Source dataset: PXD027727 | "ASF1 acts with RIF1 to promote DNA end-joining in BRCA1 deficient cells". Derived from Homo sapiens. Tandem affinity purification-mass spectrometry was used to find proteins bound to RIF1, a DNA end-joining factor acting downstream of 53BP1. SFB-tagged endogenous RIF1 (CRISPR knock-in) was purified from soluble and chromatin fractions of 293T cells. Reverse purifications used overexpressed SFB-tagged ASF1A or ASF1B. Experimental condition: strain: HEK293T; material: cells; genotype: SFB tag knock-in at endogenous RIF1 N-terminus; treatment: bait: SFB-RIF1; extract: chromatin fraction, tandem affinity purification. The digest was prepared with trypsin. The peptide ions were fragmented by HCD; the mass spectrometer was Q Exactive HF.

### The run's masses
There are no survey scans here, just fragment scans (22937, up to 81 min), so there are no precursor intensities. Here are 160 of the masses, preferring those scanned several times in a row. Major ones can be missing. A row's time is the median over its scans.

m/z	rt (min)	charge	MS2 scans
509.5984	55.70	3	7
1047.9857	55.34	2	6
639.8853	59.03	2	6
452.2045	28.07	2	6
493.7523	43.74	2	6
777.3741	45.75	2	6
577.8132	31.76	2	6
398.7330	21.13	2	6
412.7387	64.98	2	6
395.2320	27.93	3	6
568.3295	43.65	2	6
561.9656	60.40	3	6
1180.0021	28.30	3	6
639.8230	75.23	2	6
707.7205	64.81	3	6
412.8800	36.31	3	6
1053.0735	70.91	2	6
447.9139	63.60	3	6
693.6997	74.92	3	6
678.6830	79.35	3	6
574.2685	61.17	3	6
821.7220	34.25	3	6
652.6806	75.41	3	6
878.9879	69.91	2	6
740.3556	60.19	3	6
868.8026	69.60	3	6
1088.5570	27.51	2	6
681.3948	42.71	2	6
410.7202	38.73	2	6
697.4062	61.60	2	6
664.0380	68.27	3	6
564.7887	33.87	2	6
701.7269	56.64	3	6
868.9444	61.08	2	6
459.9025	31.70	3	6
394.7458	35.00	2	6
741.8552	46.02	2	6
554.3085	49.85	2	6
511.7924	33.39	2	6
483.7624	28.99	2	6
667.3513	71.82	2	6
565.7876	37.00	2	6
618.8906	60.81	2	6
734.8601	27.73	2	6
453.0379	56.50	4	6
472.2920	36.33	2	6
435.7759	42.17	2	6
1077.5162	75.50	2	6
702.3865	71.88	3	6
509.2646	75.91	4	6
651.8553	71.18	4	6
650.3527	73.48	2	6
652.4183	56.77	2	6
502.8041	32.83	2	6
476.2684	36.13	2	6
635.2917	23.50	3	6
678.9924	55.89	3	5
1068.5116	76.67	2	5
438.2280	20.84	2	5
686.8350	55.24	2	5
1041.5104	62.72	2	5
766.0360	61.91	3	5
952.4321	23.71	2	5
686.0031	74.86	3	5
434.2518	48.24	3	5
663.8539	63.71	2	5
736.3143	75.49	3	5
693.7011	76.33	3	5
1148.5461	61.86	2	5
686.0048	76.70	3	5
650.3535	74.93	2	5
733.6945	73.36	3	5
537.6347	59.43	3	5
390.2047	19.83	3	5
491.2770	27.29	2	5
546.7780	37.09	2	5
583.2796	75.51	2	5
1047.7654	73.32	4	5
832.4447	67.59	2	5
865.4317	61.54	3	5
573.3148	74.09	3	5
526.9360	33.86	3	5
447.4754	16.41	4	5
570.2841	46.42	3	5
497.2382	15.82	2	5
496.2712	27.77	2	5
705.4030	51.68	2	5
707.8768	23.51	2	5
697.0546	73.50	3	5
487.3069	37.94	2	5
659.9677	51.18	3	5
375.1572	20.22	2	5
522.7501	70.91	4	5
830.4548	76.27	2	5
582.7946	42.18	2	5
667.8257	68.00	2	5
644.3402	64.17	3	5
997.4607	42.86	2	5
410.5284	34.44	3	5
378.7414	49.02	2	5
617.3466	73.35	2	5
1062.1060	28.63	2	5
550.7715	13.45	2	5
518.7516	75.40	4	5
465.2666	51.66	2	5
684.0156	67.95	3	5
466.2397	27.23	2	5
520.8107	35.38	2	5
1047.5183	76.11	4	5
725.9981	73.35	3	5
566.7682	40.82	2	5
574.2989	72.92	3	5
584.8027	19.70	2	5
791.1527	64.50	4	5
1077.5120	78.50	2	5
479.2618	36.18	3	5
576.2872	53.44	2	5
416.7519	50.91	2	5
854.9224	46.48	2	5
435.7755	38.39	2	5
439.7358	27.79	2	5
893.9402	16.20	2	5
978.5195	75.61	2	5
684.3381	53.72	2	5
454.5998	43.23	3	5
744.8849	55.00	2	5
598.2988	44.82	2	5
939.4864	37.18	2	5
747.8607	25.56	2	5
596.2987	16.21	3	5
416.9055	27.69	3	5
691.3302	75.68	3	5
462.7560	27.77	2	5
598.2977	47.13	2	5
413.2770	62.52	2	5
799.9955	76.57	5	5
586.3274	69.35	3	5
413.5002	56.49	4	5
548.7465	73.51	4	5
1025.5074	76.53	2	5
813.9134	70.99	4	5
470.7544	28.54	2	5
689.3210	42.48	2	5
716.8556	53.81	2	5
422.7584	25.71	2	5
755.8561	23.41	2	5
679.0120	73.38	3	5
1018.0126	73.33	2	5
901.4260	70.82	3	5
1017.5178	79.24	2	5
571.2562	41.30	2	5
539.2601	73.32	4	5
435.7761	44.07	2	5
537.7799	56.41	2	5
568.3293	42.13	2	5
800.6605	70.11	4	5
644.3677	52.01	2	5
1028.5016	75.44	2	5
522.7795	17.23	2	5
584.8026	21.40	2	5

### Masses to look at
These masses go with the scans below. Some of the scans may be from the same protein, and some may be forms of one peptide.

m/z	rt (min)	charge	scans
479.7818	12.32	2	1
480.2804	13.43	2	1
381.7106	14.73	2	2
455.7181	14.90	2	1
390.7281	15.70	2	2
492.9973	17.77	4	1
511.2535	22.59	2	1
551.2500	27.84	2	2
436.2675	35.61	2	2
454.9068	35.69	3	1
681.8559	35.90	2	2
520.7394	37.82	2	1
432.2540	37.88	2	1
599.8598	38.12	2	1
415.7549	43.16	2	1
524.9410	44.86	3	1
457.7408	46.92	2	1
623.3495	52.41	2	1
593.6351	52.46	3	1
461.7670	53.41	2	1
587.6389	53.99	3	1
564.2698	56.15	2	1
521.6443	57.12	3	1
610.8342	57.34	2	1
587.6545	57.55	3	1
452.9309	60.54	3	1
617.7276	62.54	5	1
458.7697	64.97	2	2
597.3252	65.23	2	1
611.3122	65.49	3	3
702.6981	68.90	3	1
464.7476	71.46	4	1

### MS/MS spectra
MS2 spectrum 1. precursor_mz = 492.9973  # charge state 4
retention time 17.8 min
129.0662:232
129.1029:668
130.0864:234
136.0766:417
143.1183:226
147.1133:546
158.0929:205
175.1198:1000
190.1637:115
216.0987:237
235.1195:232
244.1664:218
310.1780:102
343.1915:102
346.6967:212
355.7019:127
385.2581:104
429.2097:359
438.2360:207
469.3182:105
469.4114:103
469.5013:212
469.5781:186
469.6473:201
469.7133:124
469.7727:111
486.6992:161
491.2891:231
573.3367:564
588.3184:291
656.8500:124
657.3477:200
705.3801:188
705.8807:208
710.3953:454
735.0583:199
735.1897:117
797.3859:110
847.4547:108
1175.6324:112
Peptide call: TNEQSPHSQIHHSTPIR (confidence 99%)
Protein: DNA-binding protein SATB2 (SATB2, Q9UPW6)
Fragment matches:
ion	m/z
y1-17	158.09
y1	175.12
b2	216.10
internal-PH	235.12
y6-18(2+)	346.70
y6(2+)	355.70
y3	385.26
y11(3+)	438.24
y5	573.34
y10(2+)	588.32
y11(2+)	656.85
y12(2+)	705.38
y12(2+) 13C	705.88
y6	710.40
y7	847.45
y10	1175.63

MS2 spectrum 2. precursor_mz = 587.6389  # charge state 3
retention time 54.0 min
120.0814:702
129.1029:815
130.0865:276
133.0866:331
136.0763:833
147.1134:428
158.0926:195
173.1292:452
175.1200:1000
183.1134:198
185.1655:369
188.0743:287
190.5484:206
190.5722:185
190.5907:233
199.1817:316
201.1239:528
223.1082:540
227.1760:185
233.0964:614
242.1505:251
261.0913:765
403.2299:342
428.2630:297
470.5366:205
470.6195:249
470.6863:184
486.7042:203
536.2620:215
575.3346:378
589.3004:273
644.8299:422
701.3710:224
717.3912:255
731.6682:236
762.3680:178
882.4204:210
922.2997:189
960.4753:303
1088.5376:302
Peptide call: MEVISLQNEKADLDR (confidence 90%)
Protein: DNA repair protein RAD50 (RAD50, Q92878)
Fragment matches:
ion	m/z
y1-17	158.09
y1	175.12
a2	233.10
b2	261.09
y3	403.23
y9-17(2+)	536.26
y5	589.30
y11(2+)	644.83
y12(2+)	701.37
y6	717.39
y8	960.48
y9	1088.54

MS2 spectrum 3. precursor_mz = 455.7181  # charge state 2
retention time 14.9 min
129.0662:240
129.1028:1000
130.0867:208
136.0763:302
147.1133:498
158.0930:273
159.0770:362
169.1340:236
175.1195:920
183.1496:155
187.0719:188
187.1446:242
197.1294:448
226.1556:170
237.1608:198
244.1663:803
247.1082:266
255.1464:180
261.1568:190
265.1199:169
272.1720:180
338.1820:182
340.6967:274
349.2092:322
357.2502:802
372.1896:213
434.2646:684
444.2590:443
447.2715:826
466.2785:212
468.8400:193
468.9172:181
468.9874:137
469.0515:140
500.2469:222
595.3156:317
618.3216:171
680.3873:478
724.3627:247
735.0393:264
Peptide call: DAEEKYR (confidence 98%)
Protein: DNA repair protein RAD50 (RAD50, Q92878)
Fragment matches:
ion	m/z
imm. Y	136.08
y1-17	158.09
a2	159.08
y1	175.12
b2	187.07
y2	338.18
y3	466.28
y4	595.32
y5	724.36

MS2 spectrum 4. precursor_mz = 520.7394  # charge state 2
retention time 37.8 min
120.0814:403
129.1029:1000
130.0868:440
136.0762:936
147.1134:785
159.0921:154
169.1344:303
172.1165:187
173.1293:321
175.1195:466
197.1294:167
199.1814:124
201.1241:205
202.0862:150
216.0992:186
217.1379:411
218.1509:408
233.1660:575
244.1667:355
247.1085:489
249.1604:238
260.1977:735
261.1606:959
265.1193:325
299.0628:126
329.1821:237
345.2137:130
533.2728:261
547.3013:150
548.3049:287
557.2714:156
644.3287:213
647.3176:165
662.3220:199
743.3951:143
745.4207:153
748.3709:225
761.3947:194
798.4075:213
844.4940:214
Peptide call: EYTNWEAK (confidence 95%)
Protein: Transcription termination factor 2 (TTF2, Q9UNY4)
Fragment matches:
ion	m/z
y1-18	129.10
y1-17	130.09
imm. Y	136.08
y1	147.11
imm. W	159.09
y2-17	201.12
y2	218.15
a2	265.12
y3-18	329.18
y4	533.27
y5	647.32
y6	748.37

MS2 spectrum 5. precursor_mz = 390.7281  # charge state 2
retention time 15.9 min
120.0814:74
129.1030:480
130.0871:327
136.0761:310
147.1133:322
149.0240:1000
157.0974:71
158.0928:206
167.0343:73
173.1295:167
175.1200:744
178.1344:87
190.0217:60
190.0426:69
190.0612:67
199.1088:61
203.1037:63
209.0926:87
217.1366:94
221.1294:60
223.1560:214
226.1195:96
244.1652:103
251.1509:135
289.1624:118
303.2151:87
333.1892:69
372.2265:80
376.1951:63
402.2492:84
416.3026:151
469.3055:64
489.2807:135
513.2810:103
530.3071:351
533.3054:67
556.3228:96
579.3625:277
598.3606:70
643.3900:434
Peptide call: no confident match

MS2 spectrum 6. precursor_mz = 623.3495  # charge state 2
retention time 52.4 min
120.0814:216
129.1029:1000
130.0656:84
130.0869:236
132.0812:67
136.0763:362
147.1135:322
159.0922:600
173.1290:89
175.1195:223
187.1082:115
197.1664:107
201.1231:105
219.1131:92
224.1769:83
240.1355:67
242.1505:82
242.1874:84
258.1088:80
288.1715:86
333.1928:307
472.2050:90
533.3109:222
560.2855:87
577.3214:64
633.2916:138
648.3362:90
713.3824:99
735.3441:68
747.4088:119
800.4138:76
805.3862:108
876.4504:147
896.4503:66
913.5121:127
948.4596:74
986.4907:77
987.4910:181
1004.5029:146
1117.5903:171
Peptide call: KLQEVDSLWK (confidence 99%)
Protein: Nucleolar protein 58 (NOP58, Q9Y2X3)
Fragment matches:
ion	m/z
y1-18	129.10
y1-17	130.09
y1	147.11
imm. W	159.09
internal-SL-28	173.13
internal-SL	201.12
b2-18	224.18
internal-LQ	242.15
b2	242.19
internal-QE	258.11
y2	333.19
internal-QEVD	472.21
y4	533.31
y5	648.34
b6	713.38
y6	747.41
b7	800.41
y7	876.45
b8	913.51
y8-18	986.49
y8-17	987.49
y8	1004.50
y9	1117.59

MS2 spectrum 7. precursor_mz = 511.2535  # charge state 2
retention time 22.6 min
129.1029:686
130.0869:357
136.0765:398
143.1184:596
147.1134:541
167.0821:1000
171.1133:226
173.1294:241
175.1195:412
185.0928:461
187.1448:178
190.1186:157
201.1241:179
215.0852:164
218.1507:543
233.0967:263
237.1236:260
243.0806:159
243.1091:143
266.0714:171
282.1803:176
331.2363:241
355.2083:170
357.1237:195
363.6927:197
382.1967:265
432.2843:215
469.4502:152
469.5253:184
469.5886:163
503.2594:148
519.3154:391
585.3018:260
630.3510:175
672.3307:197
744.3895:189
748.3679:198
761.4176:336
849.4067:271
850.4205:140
Peptide call: EMNQSTLAK (confidence 99%)
Protein: DNA-binding protein SATB2 (SATB2, Q9UPW6)
Fragment matches:
ion	m/z
y1-18	129.10
y1-17	130.09
y1	147.11
y2-17	201.12
y2	218.15
a2	233.10
b2-18	243.08
y3	331.24
b3-18	357.12
y4	432.28
y5	519.32
y6-17	630.35
y7-17	744.39
y7	761.42

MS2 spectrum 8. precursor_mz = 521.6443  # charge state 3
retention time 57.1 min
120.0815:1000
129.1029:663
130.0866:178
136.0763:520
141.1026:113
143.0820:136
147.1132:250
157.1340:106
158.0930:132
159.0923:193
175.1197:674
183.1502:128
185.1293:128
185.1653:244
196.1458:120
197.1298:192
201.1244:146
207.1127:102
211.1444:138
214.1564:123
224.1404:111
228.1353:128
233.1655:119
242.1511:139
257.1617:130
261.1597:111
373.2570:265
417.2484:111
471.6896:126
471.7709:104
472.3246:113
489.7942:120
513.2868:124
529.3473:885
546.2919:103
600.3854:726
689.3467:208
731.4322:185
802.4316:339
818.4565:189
Peptide call: KLKEVFSMAGVVVR (confidence 99%)
Protein: Heterogeneous nuclear ribonucleoprotein M (HNRNPM, P52272)
Fragment matches:
ion	m/z
imm. F	120.08
y1-17	158.09
y1	175.12
internal-AGV	228.14
y2-17	257.16
y3	373.26
y4	472.32
y5	529.35
y6	600.39
y7	731.43
y8	818.46

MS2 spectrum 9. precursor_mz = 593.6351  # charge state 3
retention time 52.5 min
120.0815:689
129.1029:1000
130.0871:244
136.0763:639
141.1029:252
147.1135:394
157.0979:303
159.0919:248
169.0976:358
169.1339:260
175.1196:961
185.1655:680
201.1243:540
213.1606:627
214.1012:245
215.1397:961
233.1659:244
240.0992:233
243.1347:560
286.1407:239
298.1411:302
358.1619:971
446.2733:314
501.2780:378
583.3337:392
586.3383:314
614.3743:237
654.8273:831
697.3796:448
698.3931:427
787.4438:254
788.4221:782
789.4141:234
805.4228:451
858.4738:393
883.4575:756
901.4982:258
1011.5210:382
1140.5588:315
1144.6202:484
Peptide call: LEDLPAEQWNHATVR (confidence 99%)
Protein: DNA-binding protein SATB2 (SATB2, Q9UPW6)
Fragment matches:
ion	m/z
imm. W	159.09
y1	175.12
a2	215.14
b2	243.13
internal-PAE	298.14
b3	358.16
y4	446.27
y5	583.33
y11(2+)	654.83
y6	697.38
y7	883.46
y8	1011.52
y9	1140.56

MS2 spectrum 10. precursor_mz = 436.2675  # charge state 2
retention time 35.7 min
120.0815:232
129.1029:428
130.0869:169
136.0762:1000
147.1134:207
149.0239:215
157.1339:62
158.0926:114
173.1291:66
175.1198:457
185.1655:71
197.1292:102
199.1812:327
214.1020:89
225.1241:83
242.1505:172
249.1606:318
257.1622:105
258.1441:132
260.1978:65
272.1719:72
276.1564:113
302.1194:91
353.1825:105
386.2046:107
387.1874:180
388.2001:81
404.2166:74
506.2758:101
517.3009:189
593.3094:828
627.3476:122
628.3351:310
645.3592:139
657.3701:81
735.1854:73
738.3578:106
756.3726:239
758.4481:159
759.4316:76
Peptide call: ILQLQEK (confidence 99%)
Protein: Transcription termination factor 2 (TTF2, Q9UNY4)
Fragment matches:
ion	m/z
y1-18	129.10
y1-17	130.09
y1	147.11
a2	199.18
y2-18	258.14
y2	276.16
y3-18	386.20
y3-17	387.19
y3	404.22
y4	517.30
y5-18	627.35
y5-17	628.34
y5	645.36
y6	758.45

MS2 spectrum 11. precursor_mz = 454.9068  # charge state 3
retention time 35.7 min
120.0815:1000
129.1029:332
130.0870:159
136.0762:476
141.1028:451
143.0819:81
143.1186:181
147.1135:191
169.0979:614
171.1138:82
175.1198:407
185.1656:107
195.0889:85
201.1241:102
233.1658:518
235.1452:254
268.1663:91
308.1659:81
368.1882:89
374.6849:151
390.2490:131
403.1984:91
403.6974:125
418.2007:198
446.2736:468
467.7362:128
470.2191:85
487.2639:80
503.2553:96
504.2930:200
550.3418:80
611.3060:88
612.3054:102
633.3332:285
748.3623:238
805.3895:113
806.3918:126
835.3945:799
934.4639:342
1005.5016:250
Peptide call: FLPAVSDENSKR (confidence 99%)
Protein: 28S rRNA (cytosine(4447)-C(5))-methyltransferase (NOP2, P46087)
Fragment matches:
ion	m/z
imm. F	120.08
internal-PA-28	141.10
internal-AV-28	143.12
internal-PA	169.10
internal-AV	171.11
y1	175.12
a2	233.17
internal-PAV	268.17
y5-18(2+)	308.17
y10(3+)	368.19
y6(2+)	374.68
y3	390.25
y7(2+)	418.20
y8(2+)	467.74
y4-17	487.26
y9(2+)	503.26
y4	504.29
y5	633.33
y6	748.36
y7	835.39
y8	934.46
y9	1005.50

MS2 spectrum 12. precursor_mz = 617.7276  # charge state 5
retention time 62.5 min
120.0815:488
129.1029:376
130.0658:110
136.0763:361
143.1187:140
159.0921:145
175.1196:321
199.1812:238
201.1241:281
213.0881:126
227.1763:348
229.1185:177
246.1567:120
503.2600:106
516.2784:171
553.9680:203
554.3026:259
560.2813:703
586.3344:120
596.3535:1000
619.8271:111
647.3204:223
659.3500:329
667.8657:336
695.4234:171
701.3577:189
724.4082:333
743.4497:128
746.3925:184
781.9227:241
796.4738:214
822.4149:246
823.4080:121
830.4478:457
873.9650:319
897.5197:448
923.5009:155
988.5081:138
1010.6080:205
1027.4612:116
Peptide call: AVKPEPTNSSVEVSPDIYQQVRDELKR (confidence 90%)
Protein: DNA-binding protein SATB2 (SATB2, Q9UPW6)
Fragment matches:
ion	m/z
imm. Y	136.08
a2	143.12
y1	175.12
y13(3+)	553.97
y13(3+) 13C	554.30
y9(2+)	586.33
y10-17(2+)	659.35
y10(2+)	667.87
y11(2+)	724.41
y12(2+)	781.92
y13(2+)	830.45
y14(2+)	873.97
y15(2+)	923.50

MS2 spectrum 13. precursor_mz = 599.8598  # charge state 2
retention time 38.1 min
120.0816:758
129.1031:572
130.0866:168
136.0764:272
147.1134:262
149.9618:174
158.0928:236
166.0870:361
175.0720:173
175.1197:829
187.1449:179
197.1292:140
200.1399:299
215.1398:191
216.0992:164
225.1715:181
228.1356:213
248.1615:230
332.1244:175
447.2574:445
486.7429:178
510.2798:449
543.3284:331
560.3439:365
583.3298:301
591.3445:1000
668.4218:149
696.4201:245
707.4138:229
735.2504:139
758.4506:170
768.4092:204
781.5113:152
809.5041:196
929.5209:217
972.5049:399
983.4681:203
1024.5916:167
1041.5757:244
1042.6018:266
Peptide call: RLNAQILSQR (confidence 99%)
Protein: Nesprin-2 (SYNE2, Q8WXH0)
Fragment matches:
ion	m/z
y1-17	158.09
y1	175.12
b5	583.33
parent-17(2+)	591.34
a6	668.42
b6	696.42
a7	781.51
b7	809.50
y8	929.52
b9	1024.59
y9	1042.60

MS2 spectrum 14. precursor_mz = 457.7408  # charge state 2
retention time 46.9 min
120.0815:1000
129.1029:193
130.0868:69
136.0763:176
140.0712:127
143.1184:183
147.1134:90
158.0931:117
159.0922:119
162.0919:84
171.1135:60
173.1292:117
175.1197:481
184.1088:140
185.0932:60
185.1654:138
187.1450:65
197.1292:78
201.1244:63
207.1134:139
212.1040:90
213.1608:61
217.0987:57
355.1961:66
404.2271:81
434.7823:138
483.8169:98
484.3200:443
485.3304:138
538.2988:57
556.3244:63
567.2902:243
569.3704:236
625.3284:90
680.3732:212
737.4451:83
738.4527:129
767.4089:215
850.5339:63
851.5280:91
Peptide call: FSLYQTR (confidence 99%)
Protein: Nesprin-2 (SYNE2, Q8WXH0)
Fragment matches:
ion	m/z
imm. F	120.08
imm. Y	136.08
y1-17	158.09
internal-SL-28	173.13
y1	175.12
internal-SL	201.12
a2	207.11
b2-18	217.10
y3	404.23
y4	567.29
y5	680.37
y6	767.41

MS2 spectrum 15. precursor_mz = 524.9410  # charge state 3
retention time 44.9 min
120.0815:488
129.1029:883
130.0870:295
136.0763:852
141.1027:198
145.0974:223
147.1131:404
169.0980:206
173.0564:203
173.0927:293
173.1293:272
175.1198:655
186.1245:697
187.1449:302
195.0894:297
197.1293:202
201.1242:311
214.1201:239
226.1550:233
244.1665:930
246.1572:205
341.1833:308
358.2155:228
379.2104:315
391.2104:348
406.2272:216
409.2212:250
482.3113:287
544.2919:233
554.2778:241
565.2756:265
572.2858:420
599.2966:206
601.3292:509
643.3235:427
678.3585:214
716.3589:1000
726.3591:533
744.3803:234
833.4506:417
Peptide call: HGLTYATIDGSVNPK (confidence 99%)
Protein: Transcription termination factor 2 (TTF2, Q9UNY4)
Fragment matches:
ion	m/z
y1-18	129.10
y1-17	130.09
imm. Y	136.08
internal-AT-28	145.10
y1	147.11
internal-DG	173.06
internal-AT	173.09
internal-VN-28	186.12
b2	195.09
internal-VN	214.12
y2-18	226.16
y2	244.17
y3-17	341.18
y3	358.22
b4-18	391.21
b4	409.22
a5	544.29
b5-18	554.28
b5	572.29
b12-18(2+)	599.30
y6	601.33
b6	643.32
y7	716.36
b7-18	726.36
b7	744.38

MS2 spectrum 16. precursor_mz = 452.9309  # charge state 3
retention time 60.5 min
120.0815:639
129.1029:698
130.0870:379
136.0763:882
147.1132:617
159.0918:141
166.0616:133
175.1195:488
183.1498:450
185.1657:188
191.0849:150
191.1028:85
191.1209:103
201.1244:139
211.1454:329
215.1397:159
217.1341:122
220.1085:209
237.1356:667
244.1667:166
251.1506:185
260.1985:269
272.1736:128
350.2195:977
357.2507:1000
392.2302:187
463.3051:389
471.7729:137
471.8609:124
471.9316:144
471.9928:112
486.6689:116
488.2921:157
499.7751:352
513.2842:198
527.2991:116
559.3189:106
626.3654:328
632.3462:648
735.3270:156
Peptide call: VHILYVGSMPLK (confidence 99%)
Protein: Exosome complex component CSL4 (EXOSC1, Q9Y3B2)
Fragment matches:
ion	m/z
y1-18	129.10
y1-17	130.09
imm. Y	136.08
y1	147.11
internal-PL-28	183.15
internal-PL	211.15
b2	237.14
internal-HI	251.15
y2	260.20
b3	350.22
y3	357.25
b4	463.31
y4	488.29
internal-HILY	527.30
b5	626.37
y6	632.35

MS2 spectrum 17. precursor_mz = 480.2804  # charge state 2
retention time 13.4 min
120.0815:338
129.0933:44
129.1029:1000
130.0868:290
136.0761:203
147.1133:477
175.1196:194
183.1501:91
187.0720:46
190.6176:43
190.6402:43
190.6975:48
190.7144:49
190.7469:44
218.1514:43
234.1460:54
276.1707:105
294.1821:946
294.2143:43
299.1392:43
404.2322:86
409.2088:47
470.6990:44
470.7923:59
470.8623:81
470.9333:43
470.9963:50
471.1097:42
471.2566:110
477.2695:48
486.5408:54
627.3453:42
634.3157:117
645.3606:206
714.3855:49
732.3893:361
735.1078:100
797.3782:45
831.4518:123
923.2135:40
Peptide call: KVSPASGVSK (confidence 99%)
Protein: Transcription termination factor 2 (TTF2, Q9UNY4)
Fragment matches:
ion	m/z
y1-18	129.10
y1-17	130.09
y1	147.11
y2	234.15
y5	477.27
b7	627.35
y7	645.36
y8-18	714.39
y8	732.39
y9	831.45

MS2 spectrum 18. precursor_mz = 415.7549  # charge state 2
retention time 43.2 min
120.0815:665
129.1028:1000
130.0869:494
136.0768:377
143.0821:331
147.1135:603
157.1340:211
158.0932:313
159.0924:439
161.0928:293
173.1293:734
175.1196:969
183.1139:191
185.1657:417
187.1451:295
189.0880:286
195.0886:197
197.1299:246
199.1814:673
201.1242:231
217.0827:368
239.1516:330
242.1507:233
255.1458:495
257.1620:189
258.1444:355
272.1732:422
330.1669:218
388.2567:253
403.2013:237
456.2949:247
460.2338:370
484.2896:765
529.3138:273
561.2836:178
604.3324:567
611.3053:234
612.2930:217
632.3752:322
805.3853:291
Peptide call: LISELQK (confidence 60%)
Protein: Telomere-associated protein RIF1 (RIF1, Q5UIP0), if the peptide is right
Fragment matches:
ion	m/z
y1-18	129.10
y1-17	130.09
y1	147.11
a2	199.18
y2-18	257.16
y2-17	258.14
y3	388.26
y5	604.33

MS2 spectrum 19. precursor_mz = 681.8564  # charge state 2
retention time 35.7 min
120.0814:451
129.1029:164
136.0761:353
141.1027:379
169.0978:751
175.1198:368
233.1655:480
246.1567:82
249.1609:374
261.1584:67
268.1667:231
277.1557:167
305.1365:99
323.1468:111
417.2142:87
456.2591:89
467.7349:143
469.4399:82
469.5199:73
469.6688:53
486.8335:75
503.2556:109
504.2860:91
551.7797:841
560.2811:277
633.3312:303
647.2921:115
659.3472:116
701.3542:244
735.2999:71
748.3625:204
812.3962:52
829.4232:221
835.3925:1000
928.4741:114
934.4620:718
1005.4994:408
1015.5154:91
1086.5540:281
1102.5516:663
Same neutral mass as scan 11, at another charge and at about the same time. The peaks in common include that scan's y4, y5, y6, y7, y8, y8(2+), y9 and y9(2+).
Peptide call: FLPAVSDENSKR (confidence 99%)
Protein: 28S rRNA (cytosine(4447)-C(5))-methyltransferase (NOP2, P46087)
Fragment matches:
ion	m/z
imm. F	120.08
internal-PA-28	141.10
internal-PA	169.10
y1	175.12
a2	233.17
b2	261.16
internal-PAV	268.17
y8(2+)	467.73
y9(2+)	503.26
y4	504.29
y10(2+)	551.78
y5	633.33
y6	748.36
y7	835.39
y8	934.46
y9	1005.50
y10	1102.55
Probably co-isolated: YIASVQGSTPSPR (2+), giving b2 277.16, y4 456.26, y8 829.42, y10 1015.52, y11 1086.55

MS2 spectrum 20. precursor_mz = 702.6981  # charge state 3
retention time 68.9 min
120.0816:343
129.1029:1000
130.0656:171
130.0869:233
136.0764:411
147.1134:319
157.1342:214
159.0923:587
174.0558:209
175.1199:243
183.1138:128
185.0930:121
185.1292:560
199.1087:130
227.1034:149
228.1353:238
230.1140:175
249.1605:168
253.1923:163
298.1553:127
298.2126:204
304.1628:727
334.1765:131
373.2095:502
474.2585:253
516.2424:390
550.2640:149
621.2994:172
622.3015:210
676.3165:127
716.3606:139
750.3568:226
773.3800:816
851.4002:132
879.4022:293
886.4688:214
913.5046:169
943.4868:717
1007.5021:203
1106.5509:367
Peptide call: KLQEVDSLWKEFETPEK (confidence 90%)
Protein: Nucleolar protein 58 (NOP58, Q9Y2X3)
Fragment matches:
ion	m/z
imm. F	120.08
y1-18	129.10
y2-17(2+)	130.07
y1-17	130.09
y1	147.11
imm. W	159.09
y3	373.21
y4	474.26
y15(3+)	622.30
y6	750.36
y7	879.40
b8	913.50
y8	1007.50
Probably co-isolated: IALYGLGSIPDER (2+), giving y1 175.12, b2 185.13, b3 298.21, y2 304.16, y4 516.24, y6 716.36, y7 773.38, y8 886.47, y9 943.49, y10 1106.55

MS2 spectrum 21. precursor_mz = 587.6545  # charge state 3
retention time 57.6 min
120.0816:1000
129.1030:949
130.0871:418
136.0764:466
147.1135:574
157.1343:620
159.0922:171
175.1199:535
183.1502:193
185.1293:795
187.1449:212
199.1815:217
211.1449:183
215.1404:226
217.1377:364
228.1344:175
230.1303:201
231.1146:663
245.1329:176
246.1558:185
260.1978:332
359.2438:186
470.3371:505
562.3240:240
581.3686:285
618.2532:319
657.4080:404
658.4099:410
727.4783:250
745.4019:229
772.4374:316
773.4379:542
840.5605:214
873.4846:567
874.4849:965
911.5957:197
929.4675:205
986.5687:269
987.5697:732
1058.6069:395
Peptide call: not identified

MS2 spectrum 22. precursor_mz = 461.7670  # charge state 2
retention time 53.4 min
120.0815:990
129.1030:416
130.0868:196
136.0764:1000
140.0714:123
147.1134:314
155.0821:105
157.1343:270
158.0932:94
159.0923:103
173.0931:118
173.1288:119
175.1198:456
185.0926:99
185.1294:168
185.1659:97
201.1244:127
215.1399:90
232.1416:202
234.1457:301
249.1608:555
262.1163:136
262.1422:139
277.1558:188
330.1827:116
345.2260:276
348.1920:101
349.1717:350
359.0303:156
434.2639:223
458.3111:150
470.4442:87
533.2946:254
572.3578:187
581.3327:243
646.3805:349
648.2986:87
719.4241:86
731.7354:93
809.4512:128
Peptide call: LYLALSDK (confidence 99%)
Protein: Nesprin-2 (SYNE2, Q8WXH0)
Fragment matches:
ion	m/z
y1-18	129.10
y1-17	130.09
imm. Y	136.08
y1	147.11
a2	249.16
y2	262.14
b2	277.16
internal-YLA	348.19
y3	349.17
y5	533.29
y6	646.38
y7	809.45

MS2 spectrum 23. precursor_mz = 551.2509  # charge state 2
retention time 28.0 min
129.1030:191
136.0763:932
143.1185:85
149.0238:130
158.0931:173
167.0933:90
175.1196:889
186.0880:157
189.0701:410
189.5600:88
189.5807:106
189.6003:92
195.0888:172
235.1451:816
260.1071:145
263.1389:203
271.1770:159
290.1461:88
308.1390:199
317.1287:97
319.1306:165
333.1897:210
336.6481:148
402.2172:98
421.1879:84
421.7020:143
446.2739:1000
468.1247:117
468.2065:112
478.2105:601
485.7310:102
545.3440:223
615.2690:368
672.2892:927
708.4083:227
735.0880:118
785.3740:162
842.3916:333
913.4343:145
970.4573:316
Peptide call: MGAGLGHGMDR (confidence 99%)
Protein: Heterogeneous nuclear ribonucleoprotein M (HNRNPM, P52272)
Fragment matches:
ion	m/z
y1-17	158.09
internal-GH-28	167.09
y1	175.12
internal-GAG	186.09
b2	189.07
internal-GH	195.09
b3	260.11
y2	290.15
y5(2+)	308.14
b4	317.13
y6(2+)	336.65
y3	421.19
y8(2+)	421.70
y4	478.21
y10(2+)	485.73
y5	615.27
y6	672.29
y7	785.37
y8	842.39
y9	913.43
y10	970.46

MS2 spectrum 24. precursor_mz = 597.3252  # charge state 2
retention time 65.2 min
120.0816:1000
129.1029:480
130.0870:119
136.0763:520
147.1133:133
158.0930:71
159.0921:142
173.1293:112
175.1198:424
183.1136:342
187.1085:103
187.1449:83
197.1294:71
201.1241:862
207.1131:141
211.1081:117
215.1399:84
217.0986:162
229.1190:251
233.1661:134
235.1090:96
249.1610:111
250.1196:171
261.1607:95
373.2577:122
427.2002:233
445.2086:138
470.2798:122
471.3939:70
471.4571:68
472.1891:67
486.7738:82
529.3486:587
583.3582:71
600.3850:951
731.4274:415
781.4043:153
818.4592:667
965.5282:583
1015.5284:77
Compared with scan 8, this peptide measures about 369.28 Da lighter. Shared peaks include scan 8's y1, y3, y5, y6, y7 and y8.
Peptide call: EVFSMAGVVVR (confidence 99%)
Protein: Heterogeneous nuclear ribonucleoprotein M (HNRNPM, P52272)
Fragment matches:
ion	m/z
imm. F	120.08
y1-17	158.09
y1	175.12
a2	201.12
internal-FS-28	207.11
b2-18	211.11
internal-FS-18	217.10
b2	229.12
internal-FS	235.11
y3	373.26
b4-18	445.21
y5	529.35
y6-17	583.36
y6	600.39
y7	731.43
y8	818.46
y9	965.53

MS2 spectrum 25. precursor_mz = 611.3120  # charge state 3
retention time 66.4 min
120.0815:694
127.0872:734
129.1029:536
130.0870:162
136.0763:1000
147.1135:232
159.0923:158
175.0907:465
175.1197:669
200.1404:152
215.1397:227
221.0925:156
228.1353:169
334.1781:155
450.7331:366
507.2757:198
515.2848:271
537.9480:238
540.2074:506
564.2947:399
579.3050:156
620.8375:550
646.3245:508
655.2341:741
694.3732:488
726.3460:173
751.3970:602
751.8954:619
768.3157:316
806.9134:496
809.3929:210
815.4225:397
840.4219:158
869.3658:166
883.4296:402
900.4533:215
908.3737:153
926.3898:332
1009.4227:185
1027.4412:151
Peptide call: AMQNFLNLPEVERDR (confidence 99%)
Protein: DNA-binding protein SATB2 (SATB2, Q9UPW6)
Fragment matches:
ion	m/z
imm. F	120.08
a2	175.09
y1	175.12
internal-LN-28	200.14
internal-LN	228.14
y7(2+)	450.73
y8(2+)	507.28
y9(2+)	564.29
y10(2+)	620.84
y11(2+)	694.37
internal-PEVERD	726.35
y12(2+)	751.40
y12(2+) 13C	751.90
y13-17(2+)	806.91
y13(2+)	815.42
y7-17	883.43
y7	900.45

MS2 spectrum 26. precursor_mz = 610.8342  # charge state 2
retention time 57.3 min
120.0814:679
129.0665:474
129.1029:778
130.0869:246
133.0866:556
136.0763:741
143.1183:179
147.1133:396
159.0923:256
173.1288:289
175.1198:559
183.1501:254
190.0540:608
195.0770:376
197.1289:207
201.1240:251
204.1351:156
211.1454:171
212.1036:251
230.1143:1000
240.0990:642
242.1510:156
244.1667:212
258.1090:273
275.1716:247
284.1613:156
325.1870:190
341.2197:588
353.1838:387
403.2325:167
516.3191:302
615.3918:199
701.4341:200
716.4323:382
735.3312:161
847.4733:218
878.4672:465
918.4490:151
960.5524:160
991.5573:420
Peptide call: TQIGMTESLLK (confidence 90%)
Protein: Nesprin-2 (SYNE2, Q8WXH0)
Fragment matches:
ion	m/z
y1-18	129.10
y1-17	130.09
y1	147.11
b2-18	212.10
b2	230.11
b3-18	325.19
y8	878.47
y9	991.56

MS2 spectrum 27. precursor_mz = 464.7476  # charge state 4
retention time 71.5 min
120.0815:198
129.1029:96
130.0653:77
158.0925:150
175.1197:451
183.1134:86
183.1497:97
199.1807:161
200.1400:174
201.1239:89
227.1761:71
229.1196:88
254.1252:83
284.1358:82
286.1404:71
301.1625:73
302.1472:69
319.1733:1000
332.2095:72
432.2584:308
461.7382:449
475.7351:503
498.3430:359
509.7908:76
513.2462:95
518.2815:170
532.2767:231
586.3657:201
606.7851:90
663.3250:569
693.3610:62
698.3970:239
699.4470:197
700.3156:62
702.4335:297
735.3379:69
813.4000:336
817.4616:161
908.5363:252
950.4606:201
Peptide call: INDRWQHLFDVIGSR (confidence 99%)
Protein: Nesprin-2 (SYNE2, Q8WXH0)
Fragment matches:
ion	m/z
imm. F	120.08
y1-17	158.09
y1	175.12
a2	200.14
y3-18	301.16
y3-17	302.15
y3	319.17
y4	432.26
b7(2+)	475.74
internal-HLFD	513.25
b8(2+)	532.28
b10(2+)	663.33
b6	813.40
b7	950.46

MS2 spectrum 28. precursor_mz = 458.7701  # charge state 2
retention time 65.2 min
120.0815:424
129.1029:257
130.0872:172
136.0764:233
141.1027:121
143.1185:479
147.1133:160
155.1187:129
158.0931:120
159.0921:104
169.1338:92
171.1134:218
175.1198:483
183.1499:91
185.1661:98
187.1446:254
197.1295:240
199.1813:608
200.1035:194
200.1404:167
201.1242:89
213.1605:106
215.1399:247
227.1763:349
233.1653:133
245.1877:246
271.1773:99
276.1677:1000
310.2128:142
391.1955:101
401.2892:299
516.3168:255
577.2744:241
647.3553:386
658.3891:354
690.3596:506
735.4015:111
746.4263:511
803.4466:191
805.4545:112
Peptide call: ILLWDTR (confidence 90%)
Fragment matches:
ion	m/z
y1-17	158.09
imm. W	159.09
y1	175.12
a2	199.18
b2	227.18
y2	276.17
y3	391.20
y4	577.27
y5	690.36
y6	803.45
Probably co-isolated: AVVMDLLR (2+), giving b2 171.11, y3 401.29, y4 516.32, y5 647.36, y6 746.43

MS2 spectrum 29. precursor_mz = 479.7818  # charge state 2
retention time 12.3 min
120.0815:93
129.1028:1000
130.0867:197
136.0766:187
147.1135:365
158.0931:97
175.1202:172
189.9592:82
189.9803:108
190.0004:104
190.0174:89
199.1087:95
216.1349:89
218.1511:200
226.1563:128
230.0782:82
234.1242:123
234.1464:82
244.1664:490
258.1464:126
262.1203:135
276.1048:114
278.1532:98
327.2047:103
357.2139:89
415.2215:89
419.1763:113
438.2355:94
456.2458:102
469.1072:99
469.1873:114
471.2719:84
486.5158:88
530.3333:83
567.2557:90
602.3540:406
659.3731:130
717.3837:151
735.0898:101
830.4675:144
Peptide call: KLDPTKEK (confidence 99%)
Protein: 28S rRNA (cytosine(4447)-C(5))-methyltransferase (NOP2, P46087)
Fragment matches:
ion	m/z
y1-18	129.10
y1-17	130.09
y1	147.11
y2-18	258.15
internal-PTK	327.20
b3	357.21
internal-PTKE	456.25
parent-17(2+)	471.27
y5	602.35
y6	717.38
y7	830.47

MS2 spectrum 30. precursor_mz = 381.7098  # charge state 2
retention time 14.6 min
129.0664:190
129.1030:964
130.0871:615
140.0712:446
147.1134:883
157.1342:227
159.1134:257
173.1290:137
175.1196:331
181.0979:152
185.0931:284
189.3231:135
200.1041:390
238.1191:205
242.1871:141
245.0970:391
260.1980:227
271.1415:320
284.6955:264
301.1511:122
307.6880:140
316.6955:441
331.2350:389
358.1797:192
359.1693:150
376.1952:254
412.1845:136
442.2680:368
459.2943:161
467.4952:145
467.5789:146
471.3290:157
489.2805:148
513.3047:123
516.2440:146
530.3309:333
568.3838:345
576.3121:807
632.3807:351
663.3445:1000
Peptide call: VSSINSR (confidence 99%)
Protein: Exosome complex component CSL4 (EXOSC1, Q9Y3B2)
Fragment matches:
ion	m/z
a2	159.11
y1	175.12
y3-17	359.17
y3	376.20
y4	489.28
y5	576.31
y6	663.34

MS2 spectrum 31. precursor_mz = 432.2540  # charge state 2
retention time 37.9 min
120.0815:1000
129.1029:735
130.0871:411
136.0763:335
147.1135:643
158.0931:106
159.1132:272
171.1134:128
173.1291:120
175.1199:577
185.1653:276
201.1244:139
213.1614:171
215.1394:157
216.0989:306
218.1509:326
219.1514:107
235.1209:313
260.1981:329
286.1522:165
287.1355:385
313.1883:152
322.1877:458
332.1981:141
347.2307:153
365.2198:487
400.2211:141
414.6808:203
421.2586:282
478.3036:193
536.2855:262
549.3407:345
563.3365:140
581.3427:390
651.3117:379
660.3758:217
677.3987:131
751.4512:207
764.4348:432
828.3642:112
Peptide call: VSQALFAK (confidence 99%)
Protein: DNA-binding protein SATB2 (SATB2, Q9UPW6) (or a close relative)
Fragment matches:
ion	m/z
imm. F	120.08
y1-18	129.10
y1-17	130.09
y1	147.11
a2	159.11
y2-17	201.12
y2	218.15
internal-SQA	287.14
internal-QAL	313.19
internal-ALF	332.20
y3	365.22
internal-SQAL	400.22
y4	478.30
y5	549.34
y6-17	660.38
y6	677.40
y7	764.43

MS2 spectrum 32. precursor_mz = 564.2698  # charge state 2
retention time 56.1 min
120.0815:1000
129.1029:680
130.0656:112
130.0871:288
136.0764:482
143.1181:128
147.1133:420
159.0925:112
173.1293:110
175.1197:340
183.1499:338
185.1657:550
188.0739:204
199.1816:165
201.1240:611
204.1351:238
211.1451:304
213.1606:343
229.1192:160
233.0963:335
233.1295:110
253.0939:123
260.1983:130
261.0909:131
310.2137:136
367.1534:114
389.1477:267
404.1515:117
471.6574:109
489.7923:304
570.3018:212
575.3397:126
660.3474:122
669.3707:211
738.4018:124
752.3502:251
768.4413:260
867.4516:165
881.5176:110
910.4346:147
Peptide call: MEEYSDLLK (confidence 99%)
Protein: Nesprin-2 (SYNE2, Q8WXH0)
Fragment matches:
ion	m/z
y1-18	129.10
y1-17	130.09
imm. Y	136.08
y1	147.11
a2	233.10
y2	260.20
b2	261.09
y5	575.34
y6	738.40
y7	867.45

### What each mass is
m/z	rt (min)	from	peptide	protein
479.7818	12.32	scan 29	KLDPTKEK	NOP2
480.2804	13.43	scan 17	KVSPASGVSK	TTF2
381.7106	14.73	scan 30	VSSINSR	EXOSC1
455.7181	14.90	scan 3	DAEEKYR	RAD50
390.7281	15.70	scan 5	not assigned	-
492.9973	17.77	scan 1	TNEQSPHSQIHHSTPIR	SATB2
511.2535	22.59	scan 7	EMNQSTLAK	SATB2
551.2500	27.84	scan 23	MGAGLGHGMDR	HNRNPM
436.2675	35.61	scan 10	ILQLQEK	TTF2
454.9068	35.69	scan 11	FLPAVSDENSKR	NOP2
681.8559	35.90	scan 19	FLPAVSDENSKR	NOP2
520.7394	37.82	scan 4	EYTNWEAK	TTF2
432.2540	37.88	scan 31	VSQALFAK	SATB2 (or a close relative)
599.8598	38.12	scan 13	RLNAQILSQR	SYNE2
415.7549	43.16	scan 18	LISELQK (uncertain)	RIF1, if the peptide is right
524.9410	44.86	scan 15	HGLTYATIDGSVNPK	TTF2
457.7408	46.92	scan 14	FSLYQTR	SYNE2
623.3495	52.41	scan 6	KLQEVDSLWK	NOP58
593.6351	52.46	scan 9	LEDLPAEQWNHATVR	SATB2
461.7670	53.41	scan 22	LYLALSDK	SYNE2
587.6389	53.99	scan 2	MEVISLQNEKADLDR	RAD50
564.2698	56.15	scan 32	MEEYSDLLK	SYNE2
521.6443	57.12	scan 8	KLKEVFSMAGVVVR	HNRNPM
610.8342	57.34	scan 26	TQIGMTESLLK	SYNE2
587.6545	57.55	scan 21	not assigned	-
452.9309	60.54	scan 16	VHILYVGSMPLK	EXOSC1
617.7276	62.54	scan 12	AVKPEPTNSSVEVSPDIYQQVRDELKR	SATB2
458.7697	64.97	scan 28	ILLWDTR	-
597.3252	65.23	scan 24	EVFSMAGVVVR	HNRNPM
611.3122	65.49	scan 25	AMQNFLNLPEVERDR	SATB2
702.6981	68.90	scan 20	KLQEVDSLWKEFETPEK	NOP58
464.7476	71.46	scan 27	INDRWQHLFDVIGSR	SYNE2

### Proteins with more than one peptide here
- Scans 1, 7, 9, 12, 25 and 31: 6 peptides of DNA-binding protein SATB2 (SATB2, Q9UPW6). These scans cover residues 162-176, 185-193, 267-283, 348-374, 417-431 and 500-507 of its 733 residues. 1 of the peptides could also come from a close relative.
- Scans 2 and 3: 2 peptides of DNA repair protein RAD50 (RAD50, Q92878). These scans cover residues 502-516 and 1099-1105 of its 1312 residues.
- Scans 4, 10, 15 and 17: 4 peptides of Transcription termination factor 2 (TTF2, Q9UNY4). These scans cover residues 284-291, 394-403, 1032-1046 and 1126-1132 of its 1162 residues.
- Scans 6 and 20: 2 peptides of Nucleolar protein 58 (NOP58, Q9Y2X3). These scans cover residues 21-37 of its 529 residues.
- Scans 8, 23 and 24: 3 peptides of Heterogeneous nuclear ribonucleoprotein M (HNRNPM, P52272). These scans cover residues 219-232 and 419-429 of its 730 residues.
- Scans 11, 19 and 29: 2 peptides of 28S rRNA (cytosine(4447)-C(5))-methyltransferase (NOP2, P46087). These scans cover residues 4-11 and 31-42 of its 812 residues.
- Scans 13, 14, 22, 26, 27 and 32: 6 peptides of Nesprin-2 (SYNE2, Q8WXH0). These scans cover residues 1759-1769, 3081-3090, 3787-3795, 4578-4585, 5732-5738 and 5999-6013 of its 6885 residues.
- Scans 16 and 30: 2 peptides of Exosome complex component CSL4 (EXOSC1, Q9Y3B2). These scans cover residues 75-81 and 85-96 of its 195 residues.